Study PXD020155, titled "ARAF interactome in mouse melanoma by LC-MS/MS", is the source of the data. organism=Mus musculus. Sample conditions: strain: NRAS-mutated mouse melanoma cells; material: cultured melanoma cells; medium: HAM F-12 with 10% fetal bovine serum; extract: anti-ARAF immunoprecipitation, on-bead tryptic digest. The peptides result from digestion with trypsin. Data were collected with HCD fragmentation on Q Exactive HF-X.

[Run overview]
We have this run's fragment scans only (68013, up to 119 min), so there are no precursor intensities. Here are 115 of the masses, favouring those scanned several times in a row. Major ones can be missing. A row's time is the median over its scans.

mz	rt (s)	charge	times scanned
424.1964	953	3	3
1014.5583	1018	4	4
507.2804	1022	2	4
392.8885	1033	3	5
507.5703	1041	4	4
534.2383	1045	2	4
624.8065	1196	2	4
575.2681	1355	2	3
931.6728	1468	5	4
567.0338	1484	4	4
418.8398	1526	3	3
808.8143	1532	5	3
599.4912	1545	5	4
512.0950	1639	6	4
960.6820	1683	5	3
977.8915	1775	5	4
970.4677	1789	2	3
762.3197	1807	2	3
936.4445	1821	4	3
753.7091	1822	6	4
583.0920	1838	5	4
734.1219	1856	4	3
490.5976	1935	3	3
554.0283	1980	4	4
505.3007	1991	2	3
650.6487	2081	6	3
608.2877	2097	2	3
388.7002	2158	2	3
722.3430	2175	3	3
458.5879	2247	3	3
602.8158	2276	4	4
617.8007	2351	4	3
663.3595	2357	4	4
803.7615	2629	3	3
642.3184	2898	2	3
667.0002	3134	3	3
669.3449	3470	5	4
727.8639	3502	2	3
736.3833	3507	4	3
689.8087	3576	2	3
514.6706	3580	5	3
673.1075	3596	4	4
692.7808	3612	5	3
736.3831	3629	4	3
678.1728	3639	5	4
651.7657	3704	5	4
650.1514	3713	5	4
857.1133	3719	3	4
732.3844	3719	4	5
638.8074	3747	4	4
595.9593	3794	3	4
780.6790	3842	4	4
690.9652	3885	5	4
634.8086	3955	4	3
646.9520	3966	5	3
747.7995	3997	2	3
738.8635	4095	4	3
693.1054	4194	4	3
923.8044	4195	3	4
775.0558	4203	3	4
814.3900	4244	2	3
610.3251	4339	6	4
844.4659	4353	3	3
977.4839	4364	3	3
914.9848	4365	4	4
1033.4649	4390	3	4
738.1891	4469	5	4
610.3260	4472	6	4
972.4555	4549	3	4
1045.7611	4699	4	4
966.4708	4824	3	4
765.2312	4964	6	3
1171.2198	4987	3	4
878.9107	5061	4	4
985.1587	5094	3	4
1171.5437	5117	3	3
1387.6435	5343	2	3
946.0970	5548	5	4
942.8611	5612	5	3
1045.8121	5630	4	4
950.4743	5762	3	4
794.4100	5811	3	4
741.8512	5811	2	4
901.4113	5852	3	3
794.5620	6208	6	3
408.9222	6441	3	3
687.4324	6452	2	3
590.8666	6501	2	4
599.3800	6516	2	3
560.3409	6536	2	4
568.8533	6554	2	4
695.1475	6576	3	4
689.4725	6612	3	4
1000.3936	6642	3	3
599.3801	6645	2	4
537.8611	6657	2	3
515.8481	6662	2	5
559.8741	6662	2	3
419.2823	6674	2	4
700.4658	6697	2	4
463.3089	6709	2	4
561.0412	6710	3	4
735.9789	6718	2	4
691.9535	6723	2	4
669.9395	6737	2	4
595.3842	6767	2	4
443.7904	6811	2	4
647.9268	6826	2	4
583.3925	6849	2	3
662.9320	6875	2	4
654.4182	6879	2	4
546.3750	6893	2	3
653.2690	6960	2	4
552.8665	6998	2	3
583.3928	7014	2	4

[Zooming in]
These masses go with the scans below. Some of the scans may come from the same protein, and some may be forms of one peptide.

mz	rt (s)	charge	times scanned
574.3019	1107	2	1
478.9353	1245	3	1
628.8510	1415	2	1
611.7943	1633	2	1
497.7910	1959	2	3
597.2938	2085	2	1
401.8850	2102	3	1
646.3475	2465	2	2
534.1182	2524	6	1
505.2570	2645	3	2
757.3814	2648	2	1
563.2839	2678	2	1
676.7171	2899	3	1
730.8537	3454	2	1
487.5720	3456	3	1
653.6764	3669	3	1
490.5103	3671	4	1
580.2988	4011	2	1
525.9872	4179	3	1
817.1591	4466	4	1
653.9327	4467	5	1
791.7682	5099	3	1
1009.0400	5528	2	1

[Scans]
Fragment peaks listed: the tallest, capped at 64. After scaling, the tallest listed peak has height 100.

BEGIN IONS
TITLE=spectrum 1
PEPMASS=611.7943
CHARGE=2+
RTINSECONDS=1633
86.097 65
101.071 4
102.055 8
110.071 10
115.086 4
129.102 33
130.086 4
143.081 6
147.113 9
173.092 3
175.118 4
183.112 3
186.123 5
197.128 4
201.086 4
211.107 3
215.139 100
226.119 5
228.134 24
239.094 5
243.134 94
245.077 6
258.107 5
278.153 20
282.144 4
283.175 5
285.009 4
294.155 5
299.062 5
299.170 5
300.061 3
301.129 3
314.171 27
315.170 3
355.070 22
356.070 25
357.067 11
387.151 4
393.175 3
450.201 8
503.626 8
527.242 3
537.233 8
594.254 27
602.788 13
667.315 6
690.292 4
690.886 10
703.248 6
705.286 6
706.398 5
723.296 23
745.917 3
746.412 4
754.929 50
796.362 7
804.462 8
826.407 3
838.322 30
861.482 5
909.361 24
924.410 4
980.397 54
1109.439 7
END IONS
Leading candidate: QGLQENYNTR [likely, 65%] or IGQQIEM(+15.99)EMK [unlikely, 5%]
The fragments do not clearly separate these candidates.
Source protein: General transcription factor II-I repeat domain-containing protein 1 (Gtf2ird1, Q9JI57), if the peptide is right
Fragment matches, assuming the first:
86.097	immonium L/I
602.788	p-H2O++
102.055	immonium E
796.362	y(6)
667.315	y(5)
299.170	b(3)
101.071	a(1)
924.410	y(7)
175.118	y(1)
282.144	b(3)-NH3

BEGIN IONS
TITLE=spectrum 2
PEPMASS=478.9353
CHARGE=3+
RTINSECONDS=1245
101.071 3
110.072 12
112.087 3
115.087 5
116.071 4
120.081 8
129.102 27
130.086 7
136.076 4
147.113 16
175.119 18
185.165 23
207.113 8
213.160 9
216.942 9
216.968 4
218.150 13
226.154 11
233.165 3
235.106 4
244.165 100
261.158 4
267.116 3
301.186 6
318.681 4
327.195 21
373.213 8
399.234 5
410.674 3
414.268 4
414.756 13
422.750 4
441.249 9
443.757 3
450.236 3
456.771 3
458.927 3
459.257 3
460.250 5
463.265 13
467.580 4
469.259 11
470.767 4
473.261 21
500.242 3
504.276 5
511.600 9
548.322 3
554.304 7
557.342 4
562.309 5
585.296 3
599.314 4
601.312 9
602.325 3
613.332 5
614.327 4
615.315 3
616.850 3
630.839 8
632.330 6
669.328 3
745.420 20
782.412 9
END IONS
Leading candidate: KRRPDLDEIHR [confident, 99%]
Source protein: Zinc finger protein 593 (Znf593, Q9DB42)
Fragment matches:
473.261	p-NH3+++
327.195	b(5)++
175.119	y(1)
110.072	immonium H
441.249	b(7)++
782.412	y(6)
630.839	b(10)++
554.304	y(4)
562.309	b(9)++
318.681	b(5)-NH3++
112.087	immonium R-NH3
669.328	y(5)

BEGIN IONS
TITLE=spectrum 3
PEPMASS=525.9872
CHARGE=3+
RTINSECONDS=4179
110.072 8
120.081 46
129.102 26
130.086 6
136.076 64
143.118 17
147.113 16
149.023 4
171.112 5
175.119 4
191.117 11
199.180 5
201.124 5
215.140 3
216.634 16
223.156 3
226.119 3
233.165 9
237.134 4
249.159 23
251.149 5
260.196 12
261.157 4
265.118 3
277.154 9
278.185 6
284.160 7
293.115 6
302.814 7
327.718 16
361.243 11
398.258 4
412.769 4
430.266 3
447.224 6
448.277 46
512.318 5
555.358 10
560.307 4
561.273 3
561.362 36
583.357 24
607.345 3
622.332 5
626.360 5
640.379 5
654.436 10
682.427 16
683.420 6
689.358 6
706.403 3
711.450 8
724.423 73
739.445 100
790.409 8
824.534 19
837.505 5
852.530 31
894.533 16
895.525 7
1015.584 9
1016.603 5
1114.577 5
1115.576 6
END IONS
Leading candidate: LLREAVGIYISTLK [confident, 99%]
Source protein: Activator of 90 kDa heat shock protein ATPase homolog 1 (Ahsa1, Q8BK64)
Fragment matches:
739.445	b(7)
724.423	y(6)
136.076	immonium Y
448.277	y(4)
561.362	y(5)
852.530	b(8)
129.102	y(1)-H2O
583.357	b(5)
249.159	internal-IY-CO
824.534	a(8)
143.118	internal-AV-CO
894.533	y(8)
147.113	y(1)
682.427	b(6)
260.196	y(2)
361.243	y(3)
555.358	a(5)
277.154	internal-IY
1015.584	b(9)
711.450	a(7)
130.086	y(1)-NH3
512.318	b(4)
837.505	y(7)
199.180	a(2)
201.124	internal-IS
171.112	internal-AV
215.140	internal-TL
706.403	y(6)-H2O
430.266	y(4)-H2O

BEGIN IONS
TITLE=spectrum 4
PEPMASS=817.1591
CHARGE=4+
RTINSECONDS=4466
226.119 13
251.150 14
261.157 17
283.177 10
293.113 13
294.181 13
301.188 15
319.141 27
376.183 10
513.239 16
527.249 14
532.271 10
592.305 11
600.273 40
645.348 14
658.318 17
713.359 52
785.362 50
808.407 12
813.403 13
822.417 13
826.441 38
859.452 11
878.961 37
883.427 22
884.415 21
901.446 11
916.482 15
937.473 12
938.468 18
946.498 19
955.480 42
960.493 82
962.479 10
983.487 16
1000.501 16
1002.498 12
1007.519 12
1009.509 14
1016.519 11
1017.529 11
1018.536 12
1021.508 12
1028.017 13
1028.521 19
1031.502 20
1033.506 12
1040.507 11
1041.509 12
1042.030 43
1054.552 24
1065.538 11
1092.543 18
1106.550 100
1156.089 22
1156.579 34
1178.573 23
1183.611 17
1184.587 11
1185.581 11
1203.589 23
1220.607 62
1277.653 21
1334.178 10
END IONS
Leading candidate: FVEGEVVRGRWPGSSLYYEVEILSHDNK [confident, 99%]
Source protein: Delta(14)-sterol reductase LBR (Lbr, Q3U9G9)
Fragment matches:
1106.550	b(19)++
960.493	b(17)++
1220.607	b(21)++
713.359	y(6)
1042.030	b(18)++
955.480	y(8)
600.273	y(5)
826.441	y(7)
878.961	b(16)++
1054.552	y(9)
1156.089	b(20)++
938.468	y(8)-NH3
261.157	y(2)
1183.611	y(10)
513.239	y(4)
916.482	b(8)
527.249	internal-SLYY
293.113	internal-YE
822.417	b(15)++
813.403	b(15)-H2O++
1002.498	b(26)+++
1033.506	b(18)-NH3++
937.473	y(8)-H2O
592.305	y(10)++
1040.507	b(27)+++
376.183	b(3)

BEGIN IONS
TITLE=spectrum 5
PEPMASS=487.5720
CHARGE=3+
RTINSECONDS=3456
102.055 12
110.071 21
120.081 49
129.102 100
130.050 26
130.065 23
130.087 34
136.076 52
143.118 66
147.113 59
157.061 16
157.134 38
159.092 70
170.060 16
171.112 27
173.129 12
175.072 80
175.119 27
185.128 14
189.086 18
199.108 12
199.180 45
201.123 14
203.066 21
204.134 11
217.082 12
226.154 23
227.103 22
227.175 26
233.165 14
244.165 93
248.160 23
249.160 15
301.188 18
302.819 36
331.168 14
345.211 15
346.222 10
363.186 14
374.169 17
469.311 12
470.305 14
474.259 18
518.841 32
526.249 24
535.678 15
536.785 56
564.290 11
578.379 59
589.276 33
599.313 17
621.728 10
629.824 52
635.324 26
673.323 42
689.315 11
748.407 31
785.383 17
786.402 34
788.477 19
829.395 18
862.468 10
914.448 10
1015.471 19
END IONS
Leading candidate: DSWDRLVDETPK [confident, 99%]
Source protein: General transcription factor II-I repeat domain-containing protein 1 (Gtf2ird1, Q9JI57)
Fragment matches:
129.102	y(1)-H2O
244.165	y(2)
175.072	a(2)
159.092	immonium W
147.113	y(1)
536.785	y(9)++
629.824	y(10)++
130.087	y(1)-NH3
589.276	y(5)
226.154	y(2)-H2O
203.066	b(2)
474.259	y(4)
345.211	y(3)
102.055	immonium E

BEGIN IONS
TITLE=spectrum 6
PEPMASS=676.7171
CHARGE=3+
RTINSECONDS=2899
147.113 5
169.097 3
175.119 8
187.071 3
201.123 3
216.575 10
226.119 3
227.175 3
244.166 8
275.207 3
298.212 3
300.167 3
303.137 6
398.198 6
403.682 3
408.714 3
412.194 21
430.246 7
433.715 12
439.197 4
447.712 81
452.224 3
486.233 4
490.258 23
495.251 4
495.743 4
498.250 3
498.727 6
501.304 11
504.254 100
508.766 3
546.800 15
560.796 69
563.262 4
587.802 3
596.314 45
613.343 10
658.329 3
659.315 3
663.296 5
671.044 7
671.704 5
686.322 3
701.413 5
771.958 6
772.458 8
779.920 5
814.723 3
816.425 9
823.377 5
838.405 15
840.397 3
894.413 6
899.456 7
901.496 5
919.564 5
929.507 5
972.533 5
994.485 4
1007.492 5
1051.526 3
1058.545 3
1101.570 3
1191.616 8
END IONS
Leading candidate: REAEPAAREVPAPALPVVR [possible, 60%]
Source protein: Ubiquitin carboxyl-terminal hydrolase 39 (Usp39, Q3TIX9), if the peptide is right
Fragment matches:
175.119	y(1)
671.044	p-NH3+++
771.958	y(15)++
919.564	y(9)
779.920	b(15)++
486.233	b(4)
Likely interfering peptide: KPYVVNDLEAEASLPEKK, charge 3, m/z 677.37; its peaks: y(1) 147.113, y(2) 275.207, y(4) 501.304, y(7) 772.458, b(7) 816.425, y(8) 901.496, b(8) 929.507, y(9) 972.533, b(9) 1058.545

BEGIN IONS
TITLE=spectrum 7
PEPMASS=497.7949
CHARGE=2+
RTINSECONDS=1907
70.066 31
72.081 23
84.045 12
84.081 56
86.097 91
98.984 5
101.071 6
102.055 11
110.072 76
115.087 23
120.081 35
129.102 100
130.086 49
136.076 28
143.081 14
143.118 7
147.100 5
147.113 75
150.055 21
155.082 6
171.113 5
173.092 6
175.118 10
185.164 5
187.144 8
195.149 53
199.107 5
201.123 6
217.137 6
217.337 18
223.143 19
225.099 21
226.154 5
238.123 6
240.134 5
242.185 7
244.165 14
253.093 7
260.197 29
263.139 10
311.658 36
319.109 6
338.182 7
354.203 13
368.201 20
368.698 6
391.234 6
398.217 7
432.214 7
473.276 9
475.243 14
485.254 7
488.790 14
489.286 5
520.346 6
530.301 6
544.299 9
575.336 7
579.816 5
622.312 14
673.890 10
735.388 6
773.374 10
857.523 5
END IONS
Leading candidate: HSIHFIIK [confident, 99%]
Source protein: General transcription factor II-I repeat domain-containing protein 1 (Gtf2ird1, Q9JI57)
Fragment matches:
129.102	y(1)-H2O
86.097	immonium L/I
110.072	immonium H
147.113	y(1)
84.081	immonium K-NH3
130.086	y(1)-NH3
311.658	b(5)++
120.081	immonium F
260.197	y(2)
225.099	b(2)
368.201	b(6)++
475.243	b(4)
488.790	p-H2O++
622.312	b(5)
485.254	internal-SIHF
398.217	internal-IHF
242.185	y(2)-H2O
338.182	b(3)
238.123	b(4)++
201.123	internal-SI
520.346	y(4)
735.388	b(6)
857.523	y(7)
489.286	p-NH3++

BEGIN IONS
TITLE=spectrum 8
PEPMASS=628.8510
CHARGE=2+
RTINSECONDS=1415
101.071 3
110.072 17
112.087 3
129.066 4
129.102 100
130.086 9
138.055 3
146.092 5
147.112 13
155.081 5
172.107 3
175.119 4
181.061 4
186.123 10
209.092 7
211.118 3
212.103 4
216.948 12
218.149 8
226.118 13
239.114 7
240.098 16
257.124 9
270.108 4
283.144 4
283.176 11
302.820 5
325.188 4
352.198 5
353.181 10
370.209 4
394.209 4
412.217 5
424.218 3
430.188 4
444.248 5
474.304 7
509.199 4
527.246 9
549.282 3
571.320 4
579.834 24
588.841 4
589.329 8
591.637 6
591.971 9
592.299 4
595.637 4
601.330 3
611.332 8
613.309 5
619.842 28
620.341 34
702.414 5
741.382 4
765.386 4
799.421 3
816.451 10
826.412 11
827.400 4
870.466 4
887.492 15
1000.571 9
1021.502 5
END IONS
Leading candidate: QQIANLDKQAK [confident, 99%]
Source protein: Ubiquitin carboxyl-terminal hydrolase 39 (Usp39, Q3TIX9)
Fragment matches:
129.102	y(1)-H2O
620.341	p-NH3++
619.842	p-H2O++
240.098	b(2)-NH3
887.492	y(8)
147.112	y(1)
353.181	b(3)-NH3
816.451	y(7)
130.086	y(1)-NH3
1000.571	y(9)
257.124	b(2)
589.329	y(5)
218.149	y(2)
239.114	b(2)-H2O
474.304	y(4)
444.248	y(8)++
702.414	y(6)
352.198	b(3)-H2O
571.320	y(5)-H2O
765.386	b(7)-H2O
870.466	y(8)-NH3
370.209	b(3)
799.421	y(7)-NH3
101.071	a(1)
424.218	b(4)-NH3

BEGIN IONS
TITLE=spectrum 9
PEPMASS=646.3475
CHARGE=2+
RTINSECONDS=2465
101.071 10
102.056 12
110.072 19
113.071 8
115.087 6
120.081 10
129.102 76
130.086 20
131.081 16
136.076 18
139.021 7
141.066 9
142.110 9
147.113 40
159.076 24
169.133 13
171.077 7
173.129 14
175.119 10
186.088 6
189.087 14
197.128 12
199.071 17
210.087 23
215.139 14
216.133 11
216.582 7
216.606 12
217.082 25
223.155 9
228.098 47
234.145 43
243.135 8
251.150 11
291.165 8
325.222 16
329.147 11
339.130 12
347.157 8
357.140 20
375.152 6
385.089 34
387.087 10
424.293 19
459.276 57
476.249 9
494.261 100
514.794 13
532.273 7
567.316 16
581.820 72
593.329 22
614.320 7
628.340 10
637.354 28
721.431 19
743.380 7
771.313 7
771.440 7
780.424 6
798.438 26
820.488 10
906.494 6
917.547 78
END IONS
Leading candidate: GTSEPVKVPYSK [confident, 99%]
Source protein: General transcription factor II-I repeat domain-containing protein 1 (Gtf2ird1, Q9JI57)
Fragment matches:
494.261	y(4)
917.547	y(8)
129.102	y(1)-H2O
459.276	y(8)++
228.098	b(3)-H2O
234.145	y(2)
147.113	y(1)
798.438	b(8)
217.082	internal-SE
159.076	b(2)
593.329	y(5)
357.140	b(4)-H2O
130.086	y(1)-NH3
424.293	internal-PVKV
721.431	y(6)
136.076	immonium Y
199.071	internal-SE-H2O
325.222	internal-PVK
567.316	y(10)++
131.081	a(2)
189.087	internal-TS
514.794	y(9)-H2O++
169.133	internal-PV-CO
102.056	immonium E
197.128	internal-PV
216.133	y(2)-H2O
820.488	y(7)
141.066	b(2)-H2O
476.249	y(4)-H2O
347.157	a(4)
171.077	internal-TS-H2O
780.424	b(8)-H2O
375.152	b(4)

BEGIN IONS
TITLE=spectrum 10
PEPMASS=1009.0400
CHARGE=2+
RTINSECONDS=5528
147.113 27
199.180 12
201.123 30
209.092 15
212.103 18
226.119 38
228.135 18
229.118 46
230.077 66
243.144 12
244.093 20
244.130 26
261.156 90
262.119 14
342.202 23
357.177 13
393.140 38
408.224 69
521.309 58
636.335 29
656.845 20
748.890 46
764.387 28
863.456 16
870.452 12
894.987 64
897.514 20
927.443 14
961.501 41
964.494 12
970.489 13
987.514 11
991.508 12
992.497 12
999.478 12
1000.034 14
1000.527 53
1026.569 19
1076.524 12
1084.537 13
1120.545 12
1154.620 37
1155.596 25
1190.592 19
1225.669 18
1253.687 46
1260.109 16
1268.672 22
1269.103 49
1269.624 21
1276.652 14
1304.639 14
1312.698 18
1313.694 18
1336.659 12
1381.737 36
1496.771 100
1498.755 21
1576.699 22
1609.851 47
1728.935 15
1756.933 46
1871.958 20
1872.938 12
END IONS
Leading candidate: IDIANTLREQVQDLFNK [confident, 99%]
Source protein: General transcription factor II-I repeat domain-containing protein 1 (Gtf2ird1, Q9JI57)
Fragment matches:
1496.771	b(13)
261.156	y(2)
408.224	y(3)
894.987	y(15)++
521.309	y(4)
1000.527	p-NH3++
1609.851	b(14)
1253.687	b(11)
1756.933	b(15)
229.118	b(2)
748.890	b(13)++
1154.620	b(10)
1381.737	b(12)
201.123	a(2)
636.335	y(5)
764.387	y(6)
147.113	y(1)
244.130	y(2)-NH3
342.202	b(3)
244.093	internal-QD
897.514	b(8)
1026.569	b(9)
228.135	internal-QV
863.456	y(7)
1728.935	a(15)
262.119	internal-FN
1000.034	p-H2O++
1276.652	y(10)
357.177	internal-EQV
243.144	y(2)-H2O
991.508	y(8)
870.452	b(15)-NH3++

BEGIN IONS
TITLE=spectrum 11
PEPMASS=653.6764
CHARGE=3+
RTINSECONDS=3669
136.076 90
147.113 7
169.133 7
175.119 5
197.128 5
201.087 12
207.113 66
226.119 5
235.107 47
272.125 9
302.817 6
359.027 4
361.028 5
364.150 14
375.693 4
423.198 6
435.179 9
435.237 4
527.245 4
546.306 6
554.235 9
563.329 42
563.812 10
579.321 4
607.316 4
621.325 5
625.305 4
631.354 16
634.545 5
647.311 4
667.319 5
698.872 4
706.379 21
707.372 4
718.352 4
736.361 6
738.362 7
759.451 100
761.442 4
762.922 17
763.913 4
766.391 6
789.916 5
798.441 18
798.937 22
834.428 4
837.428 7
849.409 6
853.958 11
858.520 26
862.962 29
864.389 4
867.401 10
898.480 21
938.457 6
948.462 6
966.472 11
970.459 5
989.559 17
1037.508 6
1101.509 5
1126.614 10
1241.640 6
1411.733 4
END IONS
Leading candidate: YAEALGLDHMVPVPYRK [confident, 99%]
Source protein: General transcription factor II-I repeat domain-containing protein 1 (Gtf2ird1, Q9JI57)
Fragment matches:
759.451	y(6)
136.076	immonium Y
207.113	a(2)
235.107	b(2)
563.329	y(4)
862.962	y(15)++
858.520	y(7)
798.937	y(14)++ isotope
706.379	y(12)++
898.480	y(16)++
798.441	y(14)++
989.559	y(8)
762.922	y(13)++
364.150	b(3)
201.087	internal-AE
853.958	y(15)-H2O++
563.812	y(9)++
1126.614	y(9)
272.125	internal-AEA
147.113	y(1)
738.362	b(14)-H2O++
169.133	internal-VP-CO
1241.640	y(10)
546.306	y(4)-NH3
423.198	internal-GLDH
621.325	y(10)++
970.459	b(9)
197.128	internal-VP
1101.509	b(10)
789.916	y(14)-NH3++
1411.733	y(12)

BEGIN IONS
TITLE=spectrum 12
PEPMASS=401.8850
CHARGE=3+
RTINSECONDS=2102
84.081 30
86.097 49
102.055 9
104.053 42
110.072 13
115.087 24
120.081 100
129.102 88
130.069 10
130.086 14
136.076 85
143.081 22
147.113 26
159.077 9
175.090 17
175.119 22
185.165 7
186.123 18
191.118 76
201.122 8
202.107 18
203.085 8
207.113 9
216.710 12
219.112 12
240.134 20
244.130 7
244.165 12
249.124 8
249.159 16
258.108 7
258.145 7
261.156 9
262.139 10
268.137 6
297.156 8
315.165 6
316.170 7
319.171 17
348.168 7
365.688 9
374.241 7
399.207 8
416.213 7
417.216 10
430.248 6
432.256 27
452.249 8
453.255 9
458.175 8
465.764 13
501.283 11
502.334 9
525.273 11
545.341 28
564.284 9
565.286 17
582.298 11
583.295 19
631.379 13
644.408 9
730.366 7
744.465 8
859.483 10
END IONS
Leading candidate: MAAADIEKINK [confident, 99%]
Source protein: Malignant T-cell-amplified sequence 2 (Mcts2, Q9CQ21)
Fragment matches:
129.102	y(1)-H2O
86.097	immonium L/I
104.053	immonium M
84.081	immonium K-NH3
147.113	y(1)
175.090	a(2)
130.086	y(1)-NH3
465.764	y(8)++
631.379	y(5)
501.283	y(9)++
859.483	y(7)
261.156	y(2)
102.055	immonium E
502.334	y(4)
744.465	y(6)
203.085	b(2)
244.130	y(2)-NH3
374.241	y(3)
258.108	internal-AAD
430.248	y(7)++

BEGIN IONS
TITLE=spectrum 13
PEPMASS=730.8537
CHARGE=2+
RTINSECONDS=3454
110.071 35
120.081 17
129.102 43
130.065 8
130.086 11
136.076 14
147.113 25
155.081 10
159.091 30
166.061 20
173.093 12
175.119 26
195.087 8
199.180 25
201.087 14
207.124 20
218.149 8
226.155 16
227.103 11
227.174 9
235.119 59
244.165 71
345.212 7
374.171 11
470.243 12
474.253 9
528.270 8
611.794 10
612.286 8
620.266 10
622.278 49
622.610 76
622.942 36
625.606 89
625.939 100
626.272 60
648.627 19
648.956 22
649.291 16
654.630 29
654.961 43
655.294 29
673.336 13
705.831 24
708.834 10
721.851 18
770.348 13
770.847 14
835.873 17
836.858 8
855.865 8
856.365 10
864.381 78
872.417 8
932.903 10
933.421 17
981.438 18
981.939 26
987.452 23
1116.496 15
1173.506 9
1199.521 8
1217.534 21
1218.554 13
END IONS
Same neutral mass as scan 5, at another charge and at about the same time. Recurring here: scan 5's y(1), y(2), y(3) and y(4).
Leading candidate: DSWDRLVDETPK [confident, 99%]
Source protein: General transcription factor II-I repeat domain-containing protein 1 (Gtf2ird1, Q9JI57)
Fragment matches:
244.165	y(2)
129.102	y(1)-H2O
159.091	immonium W
147.113	y(1)
987.452	b(8)
1217.534	b(10)
721.851	p-H2O++
649.291	b(11)-NH3++
226.155	y(2)-H2O
1116.496	b(9)
673.336	y(11)++
130.086	y(1)-NH3
474.253	y(4)
528.270	y(9)-NH3++
872.417	b(7)
1199.521	b(10)-H2O
345.212	y(3)

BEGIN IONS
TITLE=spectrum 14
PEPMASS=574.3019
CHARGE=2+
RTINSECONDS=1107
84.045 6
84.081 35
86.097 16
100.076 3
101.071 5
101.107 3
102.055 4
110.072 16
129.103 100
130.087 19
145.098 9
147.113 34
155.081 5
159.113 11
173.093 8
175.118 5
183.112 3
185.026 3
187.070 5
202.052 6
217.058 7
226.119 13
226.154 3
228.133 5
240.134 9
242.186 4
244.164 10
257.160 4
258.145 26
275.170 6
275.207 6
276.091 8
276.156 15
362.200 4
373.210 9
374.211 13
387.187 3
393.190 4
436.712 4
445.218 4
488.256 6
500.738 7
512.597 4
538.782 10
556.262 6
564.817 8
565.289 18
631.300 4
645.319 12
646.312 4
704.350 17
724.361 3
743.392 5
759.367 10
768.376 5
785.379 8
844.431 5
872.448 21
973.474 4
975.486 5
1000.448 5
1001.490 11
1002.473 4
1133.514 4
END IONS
Leading candidate: ATAIRTEEEK [confident, 99%]
Source protein: Merlin (Nf2, P46662)
Fragment matches:
129.103	y(1)-H2O
84.081	immonium K-NH3
147.113	y(1)
258.145	y(2)-H2O
872.448	b(8)
130.087	y(1)-NH3
86.097	immonium L/I
276.156	y(2)
226.119	b(3)-H2O
1001.490	b(9)
538.782	y(9)++
145.098	a(2)
173.093	b(2)
84.045	immonium E-H2O
488.256	y(8)++
155.081	b(2)-H2O
257.160	b(5)++
102.055	immonium E
101.107	immonium K
387.187	y(3)-H2O

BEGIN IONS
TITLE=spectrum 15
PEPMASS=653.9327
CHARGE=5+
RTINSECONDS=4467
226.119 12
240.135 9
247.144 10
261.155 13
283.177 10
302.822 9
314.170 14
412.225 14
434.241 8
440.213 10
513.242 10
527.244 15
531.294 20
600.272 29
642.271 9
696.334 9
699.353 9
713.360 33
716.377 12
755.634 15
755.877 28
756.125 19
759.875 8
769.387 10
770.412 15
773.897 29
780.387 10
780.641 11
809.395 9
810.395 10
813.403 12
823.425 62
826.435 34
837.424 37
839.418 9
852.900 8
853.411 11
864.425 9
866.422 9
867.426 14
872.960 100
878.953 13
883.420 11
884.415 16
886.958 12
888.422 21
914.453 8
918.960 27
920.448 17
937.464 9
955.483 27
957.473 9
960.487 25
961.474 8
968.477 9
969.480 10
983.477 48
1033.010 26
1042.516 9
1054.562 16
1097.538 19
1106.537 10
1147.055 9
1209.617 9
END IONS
The same neutral mass as scan 4, at another charge and at about the same time. Shared peaks include that scan's b(19)++, y(2), y(4), y(5), y(6), y(7), y(8) and y(9).
Leading candidate: FVEGEVVRGRWPGSSLYYEVEILSHDNK [probable, 90%]
Source protein: Delta(14)-sterol reductase LBR (Lbr, Q3U9G9)
Fragment matches:
826.435	y(7)
713.360	y(6)
600.272	y(5)
955.483	y(8)
1033.010	b(18)-H2O++
960.487	b(17)++
1097.538	b(19)-H2O++
1054.562	y(9)
261.155	y(2)
878.953	b(16)++
813.403	b(15)-H2O++
1106.537	b(19)++
247.144	b(2)
440.213	internal-LYY
513.242	y(4)
937.464	y(8)-H2O
1147.055	y(19)++
696.334	y(6)-NH3

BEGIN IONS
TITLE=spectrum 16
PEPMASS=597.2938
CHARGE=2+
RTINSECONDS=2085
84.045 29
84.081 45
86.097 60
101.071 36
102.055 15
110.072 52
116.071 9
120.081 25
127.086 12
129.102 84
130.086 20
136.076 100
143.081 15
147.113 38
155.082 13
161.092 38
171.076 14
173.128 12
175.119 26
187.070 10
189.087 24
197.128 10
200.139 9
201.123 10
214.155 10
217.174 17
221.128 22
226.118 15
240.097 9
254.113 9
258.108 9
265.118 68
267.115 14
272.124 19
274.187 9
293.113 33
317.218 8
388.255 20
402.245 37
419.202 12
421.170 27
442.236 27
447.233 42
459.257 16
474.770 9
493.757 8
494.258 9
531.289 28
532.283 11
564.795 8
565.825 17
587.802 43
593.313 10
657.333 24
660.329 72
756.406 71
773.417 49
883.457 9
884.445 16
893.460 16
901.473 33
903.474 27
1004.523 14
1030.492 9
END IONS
Leading candidate: YEQIEEGAVR [confident, 99%]
Source protein: Obscurin-like protein 1 (Obsl1, D3YYU8)
Fragment matches:
136.076	immonium Y
660.329	y(6)
265.118	a(2)
86.097	immonium L/I
773.417	y(7)
402.245	y(4)
101.071	immonium Q
293.113	b(2)
901.473	y(8)
84.045	immonium E-H2O
531.289	y(5)
421.170	b(3)
442.236	y(8)-H2O++
175.119	y(1)
884.445	y(8)-NH3
102.055	immonium E
258.108	internal-EGA
274.187	y(2)
240.097	internal-EGA-H2O
883.457	y(8)-H2O

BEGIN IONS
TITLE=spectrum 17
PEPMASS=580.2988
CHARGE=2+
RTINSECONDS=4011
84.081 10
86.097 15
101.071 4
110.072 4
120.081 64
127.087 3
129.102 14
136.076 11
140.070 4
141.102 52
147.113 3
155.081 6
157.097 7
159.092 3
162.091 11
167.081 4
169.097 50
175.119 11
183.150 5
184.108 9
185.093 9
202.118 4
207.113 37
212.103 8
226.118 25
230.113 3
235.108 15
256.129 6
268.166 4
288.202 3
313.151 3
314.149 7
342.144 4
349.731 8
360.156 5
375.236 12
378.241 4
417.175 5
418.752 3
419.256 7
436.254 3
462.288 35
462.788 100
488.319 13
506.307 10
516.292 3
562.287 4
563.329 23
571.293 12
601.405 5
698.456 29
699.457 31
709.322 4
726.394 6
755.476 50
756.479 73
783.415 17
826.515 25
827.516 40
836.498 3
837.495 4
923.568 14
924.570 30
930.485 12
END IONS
Leading candidate: QTFGYGARLF [confident, 99%]
Source protein: Activator of 90 kDa heat shock protein ATPase homolog 1 (Ahsa1, Q8BK64)
Fragment matches:
120.081	immonium F
563.329	y(5)
783.415	y(7)
86.097	immonium L/I
571.293	p-H2O++
930.485	y(8)
136.076	immonium Y
506.307	y(4)
212.103	b(2)-H2O
726.394	y(6)
417.175	b(4)-NH3
360.156	b(3)-NH3
101.071	a(1)
202.118	a(2)
230.113	b(2)
Likely interfering peptide: FSPAGPILSIR, charge 2, m/z 579.34; its peaks: y(1) 175.119, b(2) 235.108, y(2) 288.202, y(3) 375.236, y(4) 488.319, y(5) 601.405, y(6) 698.456, y(7) 755.476, y(8) 826.515, y(9) 923.568

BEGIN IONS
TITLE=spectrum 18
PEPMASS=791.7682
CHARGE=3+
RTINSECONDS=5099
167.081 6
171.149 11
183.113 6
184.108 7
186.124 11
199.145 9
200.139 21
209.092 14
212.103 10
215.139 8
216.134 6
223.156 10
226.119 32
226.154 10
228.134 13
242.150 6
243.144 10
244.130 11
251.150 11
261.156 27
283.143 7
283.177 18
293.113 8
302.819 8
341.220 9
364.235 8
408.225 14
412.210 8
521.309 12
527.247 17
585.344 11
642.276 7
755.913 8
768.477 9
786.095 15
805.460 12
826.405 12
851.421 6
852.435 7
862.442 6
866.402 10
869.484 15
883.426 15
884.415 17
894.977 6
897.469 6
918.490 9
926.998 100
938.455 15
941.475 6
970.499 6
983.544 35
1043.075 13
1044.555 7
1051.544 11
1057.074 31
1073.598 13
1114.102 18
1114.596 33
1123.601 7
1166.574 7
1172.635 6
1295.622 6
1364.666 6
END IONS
Relative to scan 10, the neutral mass is about 356.22 Da heavier. Recurring here: scan 10's y(2), y(3), y(4) and y(15)++. Moved by the same mass, divided by the ion's charge: that scan's b(2) to 585.344 (b(5) here), b(13)++ to 926.998 (b(16)++ here).
Leading candidate: LSRIDIANTLREQVQDLFNK [probable, 90%]
Source protein: General transcription factor II-I repeat domain-containing protein 1 (Gtf2ird1, Q9JI57)
Fragment matches:
926.998	b(16)++
983.544	b(17)++
1114.596	b(19)++ isotope
1057.074	b(18)++
261.156	y(2)
1114.102	b(19)++
869.484	b(15)++
786.095	p-NH3+++
408.225	y(3)
521.309	y(4)
805.460	b(14)++
585.344	b(5)
244.130	y(2)-NH3
243.144	y(2)-H2O
918.490	b(16)-NH3++
755.913	b(13)++
894.977	y(15)++
183.113	b(2)-H2O

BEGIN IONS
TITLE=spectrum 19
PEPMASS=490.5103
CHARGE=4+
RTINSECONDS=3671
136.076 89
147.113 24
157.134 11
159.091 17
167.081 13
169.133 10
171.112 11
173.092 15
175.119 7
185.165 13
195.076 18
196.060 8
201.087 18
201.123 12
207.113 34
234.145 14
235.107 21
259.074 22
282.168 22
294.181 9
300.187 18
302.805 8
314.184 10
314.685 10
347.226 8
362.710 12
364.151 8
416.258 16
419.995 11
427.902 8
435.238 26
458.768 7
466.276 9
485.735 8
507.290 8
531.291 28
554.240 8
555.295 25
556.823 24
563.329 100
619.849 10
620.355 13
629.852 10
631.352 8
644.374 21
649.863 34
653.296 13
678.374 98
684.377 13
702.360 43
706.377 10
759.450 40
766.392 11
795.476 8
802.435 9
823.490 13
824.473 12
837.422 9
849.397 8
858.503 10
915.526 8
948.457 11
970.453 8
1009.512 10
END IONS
Same neutral mass as scan 11, at another charge and at about the same time. The peaks in common include scan 11's b(2), b(3), b(9), y(1), y(4), y(6) and y(12)++.
Leading candidate: YAEALGLDHMVPVPYRK [confident, 99%]
Source protein: General transcription factor II-I repeat domain-containing protein 1 (Gtf2ird1, Q9JI57)
Fragment matches:
563.329	y(4)
136.076	immonium Y
759.450	y(6)
207.113	a(2)
555.295	y(9)-NH3++
147.113	y(1)
282.168	y(4)++
235.107	b(2)
706.377	y(12)++
466.276	y(3)
294.181	internal-PVP
485.735	b(9)++
364.151	b(3)
970.453	b(9)

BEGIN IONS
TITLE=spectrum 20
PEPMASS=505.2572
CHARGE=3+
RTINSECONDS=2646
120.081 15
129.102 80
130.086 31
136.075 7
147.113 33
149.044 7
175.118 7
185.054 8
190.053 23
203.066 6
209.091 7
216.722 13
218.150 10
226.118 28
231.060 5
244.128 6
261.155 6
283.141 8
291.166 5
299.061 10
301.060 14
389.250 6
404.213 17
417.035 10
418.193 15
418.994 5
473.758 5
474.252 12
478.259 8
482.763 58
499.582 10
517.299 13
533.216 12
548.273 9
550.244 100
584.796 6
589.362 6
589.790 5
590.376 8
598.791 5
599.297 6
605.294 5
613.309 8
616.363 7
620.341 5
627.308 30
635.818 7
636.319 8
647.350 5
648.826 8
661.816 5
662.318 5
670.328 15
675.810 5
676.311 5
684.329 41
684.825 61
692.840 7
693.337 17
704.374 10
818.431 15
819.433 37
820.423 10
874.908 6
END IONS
Leading candidate: RMFDERIFTGNK [confident, 99%]
Source protein: General transcription factor II-I repeat domain-containing protein 1 (Gtf2ird1, Q9JI57)
Fragment matches:
550.244	b(4)
129.102	y(1)-H2O
684.825	b(11)++ isotope
482.763	y(8)++
684.329	b(11)++
147.113	y(1)
130.086	y(1)-NH3
627.308	b(10)++
418.193	b(6)++
120.081	immonium F
670.328	y(11)-H2O++
474.252	y(8)-NH3++
533.216	b(4)-NH3
499.582	p-NH3+++
548.273	b(8)++
261.155	y(2)
599.297	b(9)++ isotope
244.128	y(2)-NH3
473.758	y(8)-H2O++
598.791	b(9)++
676.311	b(11)-NH3++ isotope
589.790	b(9)-H2O++
605.294	y(10)-NH3++
675.810	b(11)-NH3++

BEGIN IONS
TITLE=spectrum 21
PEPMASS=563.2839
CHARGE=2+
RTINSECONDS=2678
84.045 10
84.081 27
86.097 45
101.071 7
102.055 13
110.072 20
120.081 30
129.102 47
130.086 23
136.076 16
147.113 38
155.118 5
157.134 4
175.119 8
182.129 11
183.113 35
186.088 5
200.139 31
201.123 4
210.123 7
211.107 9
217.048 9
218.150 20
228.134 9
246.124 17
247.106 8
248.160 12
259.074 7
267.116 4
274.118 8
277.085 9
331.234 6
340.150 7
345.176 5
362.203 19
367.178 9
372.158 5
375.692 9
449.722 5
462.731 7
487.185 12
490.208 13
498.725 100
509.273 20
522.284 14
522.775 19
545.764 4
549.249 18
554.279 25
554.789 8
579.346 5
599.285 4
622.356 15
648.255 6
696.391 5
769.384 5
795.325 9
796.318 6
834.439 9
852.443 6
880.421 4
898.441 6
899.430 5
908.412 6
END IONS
Leading candidate: QVEM(+15.99)LFNTK [confident, 99%]
Source protein: General transcription factor II-I repeat domain-containing protein 1 (Gtf2ird1, Q9JI57)
Fragment matches:
129.102	y(1)-H2O
86.097	immonium L/I
147.113	y(1)
200.139	a(2)
120.081	immonium F
84.081	immonium K-NH3
554.279	p-H2O++
130.086	y(1)-NH3
509.273	y(4)
362.203	y(3)
622.356	y(5)
102.055	immonium E
248.160	y(2)
487.185	b(4)-NH3
84.045	immonium E-H2O
211.107	b(2)-NH3
834.439	y(7)-CH4SO
228.134	b(2)
340.150	b(3)-NH3
101.071	a(1)
210.123	b(2)-H2O
898.441	y(7)
769.384	y(6)
449.722	y(7)++
345.176	y(3)-NH3
599.285	b(5)-H2O
880.421	y(7)-H2O

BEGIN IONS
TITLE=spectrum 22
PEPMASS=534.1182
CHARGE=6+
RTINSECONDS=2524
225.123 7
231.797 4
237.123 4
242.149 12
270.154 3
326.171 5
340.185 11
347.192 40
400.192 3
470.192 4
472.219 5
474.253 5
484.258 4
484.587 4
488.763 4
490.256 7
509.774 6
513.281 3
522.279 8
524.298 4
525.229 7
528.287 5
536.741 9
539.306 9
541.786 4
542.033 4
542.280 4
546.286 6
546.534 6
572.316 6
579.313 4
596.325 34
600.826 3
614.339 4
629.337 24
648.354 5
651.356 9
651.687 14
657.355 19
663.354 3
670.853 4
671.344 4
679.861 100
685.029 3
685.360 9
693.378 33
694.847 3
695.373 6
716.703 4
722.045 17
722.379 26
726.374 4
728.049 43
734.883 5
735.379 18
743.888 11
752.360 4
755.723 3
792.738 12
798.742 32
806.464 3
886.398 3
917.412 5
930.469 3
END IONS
Leading candidate: ELRPQGLPRPKPERDAEPDPDLPGGGLHR [probable, 90%]
Source protein: a variant or close relative of Zinc finger protein 593 (Znf593, Q9DB42)
Fragment matches:
728.049	b(19)+++
347.192	y(7)++
596.325	y(6)
693.378	y(7)
798.742	b(21)+++
657.355	b(17)+++
340.185	y(10)+++
539.306	y(5)
522.279	y(5)-NH3
225.123	b(2)-H2O
509.774	y(10)++
326.171	internal-PDL
614.339	b(16)+++
231.797	y(7)+++
663.354	b(6)-H2O
806.464	y(8)
270.154	y(5)++

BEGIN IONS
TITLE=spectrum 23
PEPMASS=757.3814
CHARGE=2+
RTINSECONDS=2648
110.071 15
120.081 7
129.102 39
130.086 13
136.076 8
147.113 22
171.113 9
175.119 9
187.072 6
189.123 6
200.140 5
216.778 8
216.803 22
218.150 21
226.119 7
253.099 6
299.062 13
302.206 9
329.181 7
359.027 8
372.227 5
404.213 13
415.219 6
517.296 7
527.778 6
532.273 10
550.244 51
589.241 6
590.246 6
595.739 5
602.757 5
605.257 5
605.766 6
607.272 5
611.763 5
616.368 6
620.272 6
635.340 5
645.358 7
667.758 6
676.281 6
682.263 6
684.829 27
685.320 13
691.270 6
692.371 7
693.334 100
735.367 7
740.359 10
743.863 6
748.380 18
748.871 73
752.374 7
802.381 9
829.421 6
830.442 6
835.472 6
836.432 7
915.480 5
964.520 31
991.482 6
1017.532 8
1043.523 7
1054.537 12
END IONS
Leading candidate: RMFDERIFTGNK [probable, 90%]
Source protein: General transcription factor II-I repeat domain-containing protein 1 (Gtf2ird1, Q9JI57)
Fragment matches:
748.871	p-NH3++
550.244	b(4)
129.102	y(1)-H2O
964.520	y(8)
147.113	y(1)
748.380	p-H2O++
130.086	y(1)-NH3
120.081	immonium F
835.472	y(7)

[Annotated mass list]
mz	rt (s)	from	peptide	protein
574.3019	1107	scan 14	ATAIRTEEEK	Nf2
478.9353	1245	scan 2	KRRPDLDEIHR	Znf593
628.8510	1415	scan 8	QQIANLDKQAK	Usp39
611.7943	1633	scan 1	QGLQENYNTR (uncertain)	Gtf2ird1, if the peptide is right
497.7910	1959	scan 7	HSIHFIIK	Gtf2ird1
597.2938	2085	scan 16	YEQIEEGAVR	Obsl1
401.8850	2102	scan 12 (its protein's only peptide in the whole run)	MAAADIEKINK	Mcts2 (rests on one peptide)
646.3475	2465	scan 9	GTSEPVKVPYSK	Gtf2ird1
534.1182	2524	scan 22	ELRPQGLPRPKPERDAEPDPDLPGGGLHR	a variant or close relative of Znf593
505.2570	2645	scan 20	RMFDERIFTGNK	Gtf2ird1
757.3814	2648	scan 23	RMFDERIFTGNK	Gtf2ird1
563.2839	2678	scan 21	QVEM(+15.99)LFNTK	Gtf2ird1
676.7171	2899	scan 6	REAEPAAREVPAPALPVVR (uncertain)	Usp39, if the peptide is right
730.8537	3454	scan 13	DSWDRLVDETPK	Gtf2ird1
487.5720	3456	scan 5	DSWDRLVDETPK	Gtf2ird1
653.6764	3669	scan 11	YAEALGLDHMVPVPYRK	Gtf2ird1
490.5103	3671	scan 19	YAEALGLDHMVPVPYRK	Gtf2ird1
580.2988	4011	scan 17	QTFGYGARLF	Ahsa1
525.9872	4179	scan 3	LLREAVGIYISTLK	Ahsa1
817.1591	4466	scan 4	FVEGEVVRGRWPGSSLYYEVEILSHDNK	Lbr
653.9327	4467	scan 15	FVEGEVVRGRWPGSSLYYEVEILSHDNK	Lbr
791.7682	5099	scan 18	LSRIDIANTLREQVQDLFNK	Gtf2ird1
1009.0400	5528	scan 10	IDIANTLREQVQDLFNK	Gtf2ird1

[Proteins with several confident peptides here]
- Scans 2 and 22: 2 peptides of Zinc finger protein 593 (Znf593, Q9DB42) or of its close relatives.
- Scans 3 and 17: 2 peptides of Activator of 90 kDa heat shock protein ATPase homolog 1 (Ahsa1, Q8BK64). These scans cover residues 143-156 and 329-338 of its 338 residues.
- Scans 5, 7, 9, 10, 11, 13, 18, 19, 20, 21 and 23: 8 peptides of General transcription factor II-I repeat domain-containing protein 1 (Gtf2ird1, Q9JI57). These scans cover residues 363-379, 417-436, 568-576, 582-593, 658-669 and 681-700 of its 1104 residues. Scan 1 may belong here too.